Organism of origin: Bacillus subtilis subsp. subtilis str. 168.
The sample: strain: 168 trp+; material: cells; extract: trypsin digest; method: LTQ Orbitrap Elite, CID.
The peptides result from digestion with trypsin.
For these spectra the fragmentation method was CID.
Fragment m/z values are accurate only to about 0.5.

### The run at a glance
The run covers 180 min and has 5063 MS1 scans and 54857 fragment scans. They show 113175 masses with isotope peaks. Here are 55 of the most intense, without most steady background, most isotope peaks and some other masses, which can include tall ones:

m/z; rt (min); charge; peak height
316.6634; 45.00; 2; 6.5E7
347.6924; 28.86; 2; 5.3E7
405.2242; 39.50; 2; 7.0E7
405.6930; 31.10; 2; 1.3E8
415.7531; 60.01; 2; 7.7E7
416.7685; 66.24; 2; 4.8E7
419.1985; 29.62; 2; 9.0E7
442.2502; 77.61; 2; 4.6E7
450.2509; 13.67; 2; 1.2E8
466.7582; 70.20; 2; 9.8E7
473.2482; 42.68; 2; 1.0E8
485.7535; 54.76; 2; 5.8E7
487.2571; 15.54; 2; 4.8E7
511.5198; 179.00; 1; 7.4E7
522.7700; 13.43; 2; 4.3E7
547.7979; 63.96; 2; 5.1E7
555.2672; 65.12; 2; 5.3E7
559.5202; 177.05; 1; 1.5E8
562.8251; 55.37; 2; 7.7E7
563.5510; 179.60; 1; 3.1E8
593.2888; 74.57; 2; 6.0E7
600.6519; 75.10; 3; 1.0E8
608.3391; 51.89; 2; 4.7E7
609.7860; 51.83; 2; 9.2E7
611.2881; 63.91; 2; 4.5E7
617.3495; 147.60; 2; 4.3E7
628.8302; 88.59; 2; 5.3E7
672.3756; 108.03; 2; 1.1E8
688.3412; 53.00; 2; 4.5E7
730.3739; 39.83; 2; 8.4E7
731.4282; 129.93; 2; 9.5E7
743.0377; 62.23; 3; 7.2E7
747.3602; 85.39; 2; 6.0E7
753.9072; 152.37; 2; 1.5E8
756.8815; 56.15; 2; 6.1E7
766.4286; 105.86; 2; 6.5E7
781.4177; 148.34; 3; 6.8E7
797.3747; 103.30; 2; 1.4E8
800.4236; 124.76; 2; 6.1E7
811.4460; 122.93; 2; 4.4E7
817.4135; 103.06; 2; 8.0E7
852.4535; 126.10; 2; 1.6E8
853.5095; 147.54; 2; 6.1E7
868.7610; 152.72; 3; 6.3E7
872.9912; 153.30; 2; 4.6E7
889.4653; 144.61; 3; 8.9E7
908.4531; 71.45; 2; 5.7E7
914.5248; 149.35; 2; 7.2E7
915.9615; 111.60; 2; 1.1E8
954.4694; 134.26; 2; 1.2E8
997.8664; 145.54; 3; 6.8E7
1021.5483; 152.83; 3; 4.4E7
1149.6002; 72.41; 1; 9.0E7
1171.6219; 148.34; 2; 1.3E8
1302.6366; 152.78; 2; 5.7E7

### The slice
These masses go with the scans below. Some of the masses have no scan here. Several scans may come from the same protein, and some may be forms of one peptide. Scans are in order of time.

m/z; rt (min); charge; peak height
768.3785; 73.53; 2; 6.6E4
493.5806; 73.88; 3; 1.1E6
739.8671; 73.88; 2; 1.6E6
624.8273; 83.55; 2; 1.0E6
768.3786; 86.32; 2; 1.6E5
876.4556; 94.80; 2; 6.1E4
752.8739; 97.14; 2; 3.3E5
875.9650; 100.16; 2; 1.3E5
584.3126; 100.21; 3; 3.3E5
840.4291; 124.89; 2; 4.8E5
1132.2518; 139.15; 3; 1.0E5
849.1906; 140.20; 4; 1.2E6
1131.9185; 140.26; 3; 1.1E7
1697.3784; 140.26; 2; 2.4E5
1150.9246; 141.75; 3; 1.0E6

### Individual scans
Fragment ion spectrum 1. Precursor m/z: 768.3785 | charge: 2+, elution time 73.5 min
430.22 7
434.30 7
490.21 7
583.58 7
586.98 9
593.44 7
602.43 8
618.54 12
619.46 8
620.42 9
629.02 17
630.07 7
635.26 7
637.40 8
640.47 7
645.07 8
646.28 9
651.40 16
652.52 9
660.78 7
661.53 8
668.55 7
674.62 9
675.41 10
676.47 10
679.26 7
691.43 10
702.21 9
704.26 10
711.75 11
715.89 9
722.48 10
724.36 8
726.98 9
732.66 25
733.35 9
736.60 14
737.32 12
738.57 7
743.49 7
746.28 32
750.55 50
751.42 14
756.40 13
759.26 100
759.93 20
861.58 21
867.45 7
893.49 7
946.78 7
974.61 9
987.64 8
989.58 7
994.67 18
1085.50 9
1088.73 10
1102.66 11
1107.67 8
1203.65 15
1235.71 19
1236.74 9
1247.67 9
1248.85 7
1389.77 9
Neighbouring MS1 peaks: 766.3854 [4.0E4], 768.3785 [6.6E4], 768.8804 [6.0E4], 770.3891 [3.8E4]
Call: HYFNIGIAADTE[Carbamidomethyl]K (confidence 0.85)
Source protein: Dihydrolipoyllysine-residue acetyltransferase component of pyruvate dehydrogenase complex (pdhC, P21883)
Fragment annotation: y3 434.30, y5 620.42, y6 691.43, y8 861.58, y9 974.61, y10 1088.73, y11 1235.71, y11++ 618.54, b5 675.41, b9 987.64, b10 1102.66, b11 1203.65, b12 1389.77, b3-H2O 430.22, precursor-H2O++ 759.26, y11 M+1 1236.74

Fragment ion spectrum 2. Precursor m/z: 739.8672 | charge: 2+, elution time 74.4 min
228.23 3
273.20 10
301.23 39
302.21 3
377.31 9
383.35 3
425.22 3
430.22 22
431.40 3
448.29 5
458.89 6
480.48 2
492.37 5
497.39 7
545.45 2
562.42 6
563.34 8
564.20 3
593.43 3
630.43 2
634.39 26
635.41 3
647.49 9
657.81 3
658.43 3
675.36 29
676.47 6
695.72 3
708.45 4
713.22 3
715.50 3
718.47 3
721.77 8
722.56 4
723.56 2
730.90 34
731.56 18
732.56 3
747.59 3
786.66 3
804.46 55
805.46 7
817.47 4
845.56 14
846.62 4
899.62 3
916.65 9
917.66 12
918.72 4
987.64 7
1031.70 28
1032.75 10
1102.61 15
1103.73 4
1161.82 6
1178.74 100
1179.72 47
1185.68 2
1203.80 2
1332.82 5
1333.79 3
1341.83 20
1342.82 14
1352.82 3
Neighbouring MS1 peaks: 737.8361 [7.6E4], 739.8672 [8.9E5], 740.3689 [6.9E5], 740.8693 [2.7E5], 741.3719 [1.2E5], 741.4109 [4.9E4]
Relative to scan 1, this peptide measures about 57.02 Da lighter. The peaks in common include scan 1's b5, b9, b10 and b11. Moved by the same mass: scan 1's b12 to 1332.82, y3 to 377.31, y5 to 563.34, y6 to 634.39, y8 to 804.46.
Call: HYFNIGIAADTEK (confidence 0.99)
Source protein: Dihydrolipoyllysine-residue acetyltransferase component of pyruvate dehydrogenase complex (pdhC, P21883)
Fragment annotation: y3 377.31, y4 492.37, y5 563.34, y6 634.39, y7 747.59, y8 804.46, y9 917.66, y10 1031.70, y11 1178.74, y12 1341.83, b2 301.23, b3 448.29, b4 562.42, b5 675.36, b7 845.56, b8 916.65, b9 987.64, b10 1102.61, b11 1203.80, b12 1332.82, b3-H2O 430.22, b5-NH3 658.43, b6-NH3 715.50, b11-H2O 1185.68, a2 273.20, a5 647.49, precursor-H2O++ 730.90, b3-H2O M+1 431.40, y5 M+1 564.20, y6 M+1 635.41, b5 M+1 676.47, y8 M+1 805.46, b7 M+1 846.62, y9 M+1 918.72, y10 M+1 1032.75, b10 M+1 1103.73, y11 M+1 1179.72, b12 M+1 1333.79, y12 M+1 1342.82

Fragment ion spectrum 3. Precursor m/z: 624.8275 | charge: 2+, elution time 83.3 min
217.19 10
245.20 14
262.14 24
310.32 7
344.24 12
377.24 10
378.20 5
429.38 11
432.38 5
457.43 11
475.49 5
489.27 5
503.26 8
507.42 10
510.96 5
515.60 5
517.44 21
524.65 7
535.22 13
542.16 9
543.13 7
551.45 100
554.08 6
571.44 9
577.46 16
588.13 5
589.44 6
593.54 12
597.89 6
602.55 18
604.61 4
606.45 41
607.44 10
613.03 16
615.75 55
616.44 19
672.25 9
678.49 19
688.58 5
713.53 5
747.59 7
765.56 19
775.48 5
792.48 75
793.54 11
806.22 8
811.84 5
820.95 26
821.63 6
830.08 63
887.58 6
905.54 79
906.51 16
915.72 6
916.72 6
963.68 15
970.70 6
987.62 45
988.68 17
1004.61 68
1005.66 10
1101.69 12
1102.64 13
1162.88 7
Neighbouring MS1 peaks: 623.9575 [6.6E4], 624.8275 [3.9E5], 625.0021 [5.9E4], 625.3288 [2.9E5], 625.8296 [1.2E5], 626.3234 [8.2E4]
Call: FPVLNTSIDDK (confidence 0.99)
Source protein: Dihydrolipoyllysine-residue acetyltransferase component of pyruvate dehydrogenase complex (pdhC, P21883)
Fragment annotation: y2 262.14, y3 377.24, y5 577.46, y6 678.49, y7 792.48, y8 905.54, y9 1004.61, y10 1101.69, y10++ 551.45, b2 245.20, b3 344.24, b4 457.43, b5 571.44, b9 987.62, b10 1102.64, y7-NH3 775.48, y8-H2O 887.58, b9-NH3 970.70, a2 217.19, a4 429.38, precursor-H2O++ 615.75, y7 M+1 793.54, y8 M+1 906.51, b9 M+1 988.68, y9 M+1 1005.66

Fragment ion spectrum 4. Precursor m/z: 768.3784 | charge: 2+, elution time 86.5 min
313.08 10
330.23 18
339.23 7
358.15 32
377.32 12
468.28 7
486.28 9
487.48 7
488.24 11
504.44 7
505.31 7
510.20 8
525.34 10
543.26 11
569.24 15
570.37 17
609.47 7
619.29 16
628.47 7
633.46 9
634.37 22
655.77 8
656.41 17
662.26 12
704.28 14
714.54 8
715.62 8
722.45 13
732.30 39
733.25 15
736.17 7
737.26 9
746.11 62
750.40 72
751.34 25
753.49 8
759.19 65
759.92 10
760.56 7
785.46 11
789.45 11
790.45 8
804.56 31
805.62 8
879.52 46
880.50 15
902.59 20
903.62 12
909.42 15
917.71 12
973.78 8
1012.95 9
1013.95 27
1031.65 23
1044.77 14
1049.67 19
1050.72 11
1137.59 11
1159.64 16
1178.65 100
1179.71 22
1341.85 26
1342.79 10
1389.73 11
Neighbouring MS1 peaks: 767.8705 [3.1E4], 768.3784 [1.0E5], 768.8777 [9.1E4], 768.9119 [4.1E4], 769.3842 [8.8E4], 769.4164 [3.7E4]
Against scan 2, the neutral mass is about 57.02 Da heavier. Recurring here: scan 2's y3, y6, y8, y9, y10, y11 and y12. Moved by the same mass: scan 2's b2 to 358.15, b3 to 505.31, b4 to 619.29, b5 to 732.30, b7 to 902.59.
Call: [Carbamidomethyl]-HYFNIGIAADTEK (confidence 0.55); else H[Carbamidomethyl]YFNIGIAADTEK (confidence 0.35)
Positional isomers that this scan does not fully resolve.
Source protein: Dihydrolipoyllysine-residue acetyltransferase component of pyruvate dehydrogenase complex (pdhC, P21883)
Fragment annotation under the best match: y3 377.32, y6 634.37, y8 804.56, y9 917.71, y10 1031.65, y11 1178.65, y12 1341.85, b2 358.15, b3 505.31, b4 619.29, b5 732.30, b6 789.45, b7 902.59, b9 1044.77, b10 1159.64, b12 1389.73, b5-H2O 714.54, a2 330.23, a5 704.28, precursor-H2O++ 759.19, b5 M+1 733.25, y8 M+1 805.62, b7 M+1 903.62, y11 M+1 1179.71, y12 M+1 1342.79

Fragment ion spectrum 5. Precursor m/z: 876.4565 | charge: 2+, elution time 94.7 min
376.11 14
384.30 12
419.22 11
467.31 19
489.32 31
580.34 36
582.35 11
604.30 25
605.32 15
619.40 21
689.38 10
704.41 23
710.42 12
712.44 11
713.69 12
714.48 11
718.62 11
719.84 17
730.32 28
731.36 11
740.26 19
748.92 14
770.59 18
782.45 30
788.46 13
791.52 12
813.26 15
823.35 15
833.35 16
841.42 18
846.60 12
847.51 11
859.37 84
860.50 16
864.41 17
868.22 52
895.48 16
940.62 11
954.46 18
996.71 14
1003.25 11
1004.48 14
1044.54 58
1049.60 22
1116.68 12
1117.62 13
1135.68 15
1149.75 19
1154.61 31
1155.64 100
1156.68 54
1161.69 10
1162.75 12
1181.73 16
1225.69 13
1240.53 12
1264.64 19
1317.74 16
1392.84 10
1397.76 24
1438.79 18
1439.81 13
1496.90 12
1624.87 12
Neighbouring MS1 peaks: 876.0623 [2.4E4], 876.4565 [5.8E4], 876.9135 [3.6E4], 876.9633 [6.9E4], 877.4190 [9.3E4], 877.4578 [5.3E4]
Call: KSVFEISDEIN[Deamidated]GLATK (confidence 0.55)
Source protein: Dihydrolipoyllysine-residue acetyltransferase component of pyruvate dehydrogenase complex (pdhC, P21883), if the peptide is right
Fragment annotation: y5 489.32, y6 604.30, y8 846.60, y11 1161.69, b6 704.41, b7 791.52

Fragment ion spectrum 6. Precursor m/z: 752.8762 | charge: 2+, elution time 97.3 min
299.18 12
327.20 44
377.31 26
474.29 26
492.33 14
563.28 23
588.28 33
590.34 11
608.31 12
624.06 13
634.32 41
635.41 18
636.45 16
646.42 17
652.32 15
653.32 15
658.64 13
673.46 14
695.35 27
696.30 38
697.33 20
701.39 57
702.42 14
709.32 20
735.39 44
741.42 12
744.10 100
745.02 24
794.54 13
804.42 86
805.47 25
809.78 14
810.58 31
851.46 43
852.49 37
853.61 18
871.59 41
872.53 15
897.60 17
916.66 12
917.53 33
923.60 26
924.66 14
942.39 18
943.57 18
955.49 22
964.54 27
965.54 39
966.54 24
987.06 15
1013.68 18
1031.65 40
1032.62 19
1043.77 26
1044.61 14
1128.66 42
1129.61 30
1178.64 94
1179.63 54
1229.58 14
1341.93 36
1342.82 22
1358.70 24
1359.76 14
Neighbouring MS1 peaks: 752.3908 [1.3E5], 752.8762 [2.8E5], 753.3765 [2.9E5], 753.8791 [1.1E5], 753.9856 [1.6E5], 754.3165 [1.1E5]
Compared with scan 2, the neutral mass is about 26.02 Da heavier. Recurring here: scan 2's y3, y4, y5, y6, y8, y9, y10 and y11. Shifted by that mass: scan 2's b2 to 327.20, b3 to 474.29, b4 to 588.28, b5 to 701.39, b7 to 871.59.
Call: [Delta:H(2)C(2)]-HYFNIGIAADTEK (confidence 0.80)
Source protein: Dihydrolipoyllysine-residue acetyltransferase component of pyruvate dehydrogenase complex (pdhC, P21883), if the peptide is right
Fragment annotation: y3 377.31, y4 492.33, y5 563.28, y6 634.32, y8 804.42, y9 917.53, y10 1031.65, y11 1178.64, b2 327.20, b3 474.29, b4 588.28, b5 701.39, b7 871.59, b8 942.39, b10 1128.66, b11 1229.58, b12 1358.70, b6-NH3 741.42, a2 299.18, a5 673.46, b9 or y10-H2O 1013.68, precursor-H2O++ 744.10, y6 M+1 635.41, b5 M+1 702.42, y8 M+1 805.47, b7 M+1 872.53, y10 M+1 1032.62, b10 M+1 1129.61, y11 M+1 1179.63, b12 M+1 1359.76

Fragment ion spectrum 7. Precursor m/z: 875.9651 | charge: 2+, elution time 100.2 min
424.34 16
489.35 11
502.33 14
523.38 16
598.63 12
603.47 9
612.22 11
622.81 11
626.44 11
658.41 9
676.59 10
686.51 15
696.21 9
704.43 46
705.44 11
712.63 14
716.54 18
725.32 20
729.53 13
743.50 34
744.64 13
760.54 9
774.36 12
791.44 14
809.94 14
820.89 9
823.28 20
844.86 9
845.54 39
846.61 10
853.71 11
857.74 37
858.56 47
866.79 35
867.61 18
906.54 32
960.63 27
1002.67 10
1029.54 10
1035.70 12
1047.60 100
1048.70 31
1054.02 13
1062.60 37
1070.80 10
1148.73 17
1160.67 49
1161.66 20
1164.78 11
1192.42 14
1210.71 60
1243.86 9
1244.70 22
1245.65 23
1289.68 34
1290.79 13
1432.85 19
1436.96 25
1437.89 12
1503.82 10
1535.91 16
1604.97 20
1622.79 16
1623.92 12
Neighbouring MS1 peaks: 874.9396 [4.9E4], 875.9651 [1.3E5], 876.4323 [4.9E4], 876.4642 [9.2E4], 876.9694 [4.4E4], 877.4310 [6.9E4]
Call: KSVFEISDEINGLATK (confidence 0.99)
Source protein: Dihydrolipoyllysine-residue acetyltransferase component of pyruvate dehydrogenase complex (pdhC, P21883)
Fragment annotation: y5 489.35, y6 603.47, y7 716.54, y8 845.54, y9 960.63, y10 1047.60, y11 1160.67, y12 1289.68, y13 1436.96, y14 1535.91, y15 1622.79, b6 704.43, b7 791.44, b8 906.54, b9 1035.70, b10 1148.73, b13 1432.85, b14 1503.82, b15 1604.97, b6-H2O 686.51, b11-H2O 1244.70, b11-NH3 1245.65, a6 676.59, precursor-H2O++ 866.79, b6 M+1 705.44, y8 M+1 846.61, y10 M+1 1048.70, y11 M+1 1161.66, y12 M+1 1290.79, y13 M+1 1437.89, y15 M+1 1623.92

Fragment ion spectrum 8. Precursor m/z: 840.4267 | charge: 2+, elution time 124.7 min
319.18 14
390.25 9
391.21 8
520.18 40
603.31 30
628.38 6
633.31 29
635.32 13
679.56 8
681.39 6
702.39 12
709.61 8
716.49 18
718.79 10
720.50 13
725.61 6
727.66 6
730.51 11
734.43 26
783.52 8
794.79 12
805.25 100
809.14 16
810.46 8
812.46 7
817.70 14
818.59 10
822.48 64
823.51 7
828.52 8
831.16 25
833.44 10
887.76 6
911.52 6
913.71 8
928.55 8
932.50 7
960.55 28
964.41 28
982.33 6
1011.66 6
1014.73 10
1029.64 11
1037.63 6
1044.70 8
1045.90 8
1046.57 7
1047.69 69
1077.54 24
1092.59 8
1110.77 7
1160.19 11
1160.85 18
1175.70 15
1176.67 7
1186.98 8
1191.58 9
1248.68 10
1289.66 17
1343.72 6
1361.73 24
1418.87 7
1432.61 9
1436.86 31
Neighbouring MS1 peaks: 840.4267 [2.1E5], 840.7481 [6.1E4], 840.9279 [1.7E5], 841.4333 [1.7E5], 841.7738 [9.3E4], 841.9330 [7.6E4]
Relative to scan 7, the neutral mass is about 71.08 Da lighter. Shared peaks include scan 7's y6, y7, y9, y10, y11, y12 and y13. Shifted by that mass: scan 7's b6 to 633.31 (b5 here), b7 to 720.50 (b6 here), b9 to 964.41 (b8 here), b10 to 1077.54 (b9 here), b13 to 1361.73 (b12 here).
Call: [Carbamidomethyl]-SVFEISDEINGLATK (confidence 0.75)
Source protein: Dihydrolipoyllysine-residue acetyltransferase component of pyruvate dehydrogenase complex (pdhC, P21883), if the peptide is right
Fragment annotation: y3 319.18, y6 603.31, y7 716.49, y9 960.55, y10 1047.69, y11 1160.85, y12 1289.66, y13 1436.86, b4 520.18, b5 633.31, b6 720.50, b8 964.41, b9 1077.54, b10 1191.58, b11 1248.68, b12 1361.73, b13 1432.61, y8-NH3 828.52, y10-H2O 1029.64, y13-H2O 1418.87, b6-H2O 702.39, b12-H2O 1343.72

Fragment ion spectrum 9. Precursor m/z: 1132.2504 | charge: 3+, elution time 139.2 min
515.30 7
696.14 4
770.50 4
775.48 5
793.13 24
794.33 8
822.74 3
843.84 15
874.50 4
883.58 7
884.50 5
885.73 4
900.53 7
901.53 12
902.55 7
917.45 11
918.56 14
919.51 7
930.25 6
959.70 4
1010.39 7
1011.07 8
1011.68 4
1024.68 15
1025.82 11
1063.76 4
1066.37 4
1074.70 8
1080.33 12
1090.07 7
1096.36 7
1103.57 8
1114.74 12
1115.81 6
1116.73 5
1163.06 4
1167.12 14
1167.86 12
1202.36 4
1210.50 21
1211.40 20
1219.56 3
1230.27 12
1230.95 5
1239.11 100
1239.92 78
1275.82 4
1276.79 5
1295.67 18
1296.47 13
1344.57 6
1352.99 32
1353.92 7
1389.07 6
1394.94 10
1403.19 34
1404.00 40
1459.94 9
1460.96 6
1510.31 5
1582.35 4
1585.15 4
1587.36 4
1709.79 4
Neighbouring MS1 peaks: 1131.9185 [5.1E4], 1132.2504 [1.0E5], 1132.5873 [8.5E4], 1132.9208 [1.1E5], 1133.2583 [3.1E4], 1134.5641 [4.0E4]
Call: GASC[Carbamidomethyl]TITNIGSAGGQ[Deamidated]WFTPVINHPEVAILGIGR (confidence 0.45); else GASC[Carbamidomethyl]TITNIGSAGGQWFTPVIN[Deamidated]HPEVAILGIGR (confidence 0.40)
Positional isomers that this scan does not fully resolve.
Source protein: Dihydrolipoyllysine-residue acetyltransferase component of pyruvate dehydrogenase complex (pdhC, P21883)
Fragment annotation under the best match: y5 515.30, y10 1024.68, y12 1275.82, y15++ 793.13, y16++ 843.84, y17++ 917.45, y18++ 1010.39, y19++ 1074.70, y22++ 1167.12, y23++ 1210.50, y24++ 1239.11, y25++ 1295.67, y26++ 1352.99, y27++ 1403.19, y28++ 1459.94, y29++ 1510.31, b9 918.56, b17 1709.79, b31++ 1582.35, y24-H2O++ 1230.27, b9-H2O 900.53, b9-NH3 901.53, b9-NH3 M+1 902.55, b9 M+1 919.51, y10 M+1 1025.82

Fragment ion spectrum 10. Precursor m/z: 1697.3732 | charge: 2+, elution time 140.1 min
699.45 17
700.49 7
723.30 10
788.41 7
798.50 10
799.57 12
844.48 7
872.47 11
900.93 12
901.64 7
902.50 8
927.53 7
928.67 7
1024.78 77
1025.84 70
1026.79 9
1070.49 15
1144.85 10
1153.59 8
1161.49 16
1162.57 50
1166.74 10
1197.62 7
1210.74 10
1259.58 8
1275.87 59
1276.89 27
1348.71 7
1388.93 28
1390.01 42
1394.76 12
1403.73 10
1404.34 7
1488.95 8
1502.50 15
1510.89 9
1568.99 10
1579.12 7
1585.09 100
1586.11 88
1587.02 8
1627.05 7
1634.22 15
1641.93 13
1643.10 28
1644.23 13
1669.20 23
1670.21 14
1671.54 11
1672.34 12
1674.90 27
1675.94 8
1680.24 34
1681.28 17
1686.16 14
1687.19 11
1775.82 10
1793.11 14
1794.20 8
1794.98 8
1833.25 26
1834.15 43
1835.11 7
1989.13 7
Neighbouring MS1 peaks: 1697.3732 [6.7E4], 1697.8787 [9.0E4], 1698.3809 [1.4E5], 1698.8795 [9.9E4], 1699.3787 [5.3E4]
Call: GASC[Carbamidomethyl]TITNIGSAGGQWFTPVINHPEVAILGIGR (confidence 0.90)
Source protein: Dihydrolipoyllysine-residue acetyltransferase component of pyruvate dehydrogenase complex (pdhC, P21883)
Fragment annotation: y7 699.45, y10 1024.78, y12 1275.87, y13 1388.93, y15 1585.09, y16 1686.16, y17 1833.25, y22++ 1166.74, y32++ 1669.20, y11-NH3 1144.85, b8-NH3 788.41, b9-NH3 901.64, b20-NH3 1989.13, y7 M+1 700.49, y12 M+1 1276.89, y15 M+1 1586.11, y16 M+1 1687.19

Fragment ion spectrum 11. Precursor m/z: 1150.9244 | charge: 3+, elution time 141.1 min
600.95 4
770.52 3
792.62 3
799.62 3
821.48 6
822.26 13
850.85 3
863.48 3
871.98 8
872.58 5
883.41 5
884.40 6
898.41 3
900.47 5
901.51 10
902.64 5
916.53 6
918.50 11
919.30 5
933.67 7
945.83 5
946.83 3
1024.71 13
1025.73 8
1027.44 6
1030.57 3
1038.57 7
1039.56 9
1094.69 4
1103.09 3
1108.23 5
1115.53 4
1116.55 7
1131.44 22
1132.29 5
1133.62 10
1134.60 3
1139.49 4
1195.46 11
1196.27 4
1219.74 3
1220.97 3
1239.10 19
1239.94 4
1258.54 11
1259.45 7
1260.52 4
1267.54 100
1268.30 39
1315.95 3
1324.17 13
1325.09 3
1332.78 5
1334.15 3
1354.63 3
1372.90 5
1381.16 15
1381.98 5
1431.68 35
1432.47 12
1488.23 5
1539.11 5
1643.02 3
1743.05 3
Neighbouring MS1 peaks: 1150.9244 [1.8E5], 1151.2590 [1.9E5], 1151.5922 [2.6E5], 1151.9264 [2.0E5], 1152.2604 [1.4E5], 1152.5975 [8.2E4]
Compared with scan 10, this peptide measures about 57.02 Da heavier. The peaks in common include scan 10's y10. Moved by the same mass, divided by the ion's charge: that scan's y12 to 1332.78, y16 to 1743.05, y22++ to 1195.46.
Call: GASC[Carbamidomethyl]TITNIGSAGGQWFTPVINH[Carbamidomethyl]PEVAILGIGR (confidence 0.70)
Source protein: Dihydrolipoyllysine-residue acetyltransferase component of pyruvate dehydrogenase complex (pdhC, P21883), if the peptide is right
Fragment annotation: y10 1024.71, y12 1332.78, y16 1743.05, y16++ 871.98, y18++ 1038.57, y20++ 1131.44, y22++ 1195.46, y23++ 1239.10, y24++ 1267.54, y25++ 1324.17, y26++ 1381.16, y27++ 1431.68, b9 918.50, b12 1133.62, b9-H2O 900.47, b9-NH3 901.51, b12-H2O 1115.53, b12-NH3 1116.55, y24-H2O++ or y24-NH3++ 1258.54, b9-NH3 M+1 902.64, y10 M+1 1025.73, b12 M+1 1134.60

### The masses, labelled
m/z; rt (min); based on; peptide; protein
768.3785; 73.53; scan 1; HYFNIGIAADTE[Carbamidomethyl]K; pdhC
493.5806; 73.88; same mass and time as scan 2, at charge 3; HYFNIGIAADTEK; pdhC
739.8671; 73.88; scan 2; HYFNIGIAADTEK; pdhC
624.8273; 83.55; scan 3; FPVLNTSIDDK; pdhC
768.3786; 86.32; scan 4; [Carbamidomethyl]-HYFNIGIAADTEK (site uncertain); pdhC
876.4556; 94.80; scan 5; KSVFEISDEIN[Deamidated]GLATK (uncertain); pdhC, if the peptide is right
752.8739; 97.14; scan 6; [Delta:H(2)C(2)]-HYFNIGIAADTEK (uncertain); pdhC, if the peptide is right
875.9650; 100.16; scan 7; KSVFEISDEINGLATK; pdhC
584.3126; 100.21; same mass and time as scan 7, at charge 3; KSVFEISDEINGLATK; pdhC
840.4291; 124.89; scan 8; [Carbamidomethyl]-SVFEISDEINGLATK (uncertain); pdhC, if the peptide is right
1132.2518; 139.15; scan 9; GASC[Carbamidomethyl]TITNIGSAGGQ[Deamidated]WFTPVINHPEVAILGIGR (site uncertain); pdhC
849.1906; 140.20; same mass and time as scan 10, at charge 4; GASC[Carbamidomethyl]TITNIGSAGGQWFTPVINHPEVAILGIGR; pdhC
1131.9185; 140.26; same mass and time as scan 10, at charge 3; GASC[Carbamidomethyl]TITNIGSAGGQWFTPVINHPEVAILGIGR; pdhC
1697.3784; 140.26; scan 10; GASC[Carbamidomethyl]TITNIGSAGGQWFTPVINHPEVAILGIGR; pdhC
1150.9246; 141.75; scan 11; GASC[Carbamidomethyl]TITNIGSAGGQWFTPVINH[Carbamidomethyl]PEVAILGIGR (uncertain); pdhC, if the peptide is right

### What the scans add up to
- Scans 1, 2, 3, 4, 7, 9 and 10: 4 peptides of Dihydrolipoyllysine-residue acetyltransferase component of pyruvate dehydrogenase complex (pdhC, P21883). These scans cover residues 284-294, 302-314, 327-342 and 355-387 of its 442 residues. Scans 5, 6, 8 and 11 may belong here too.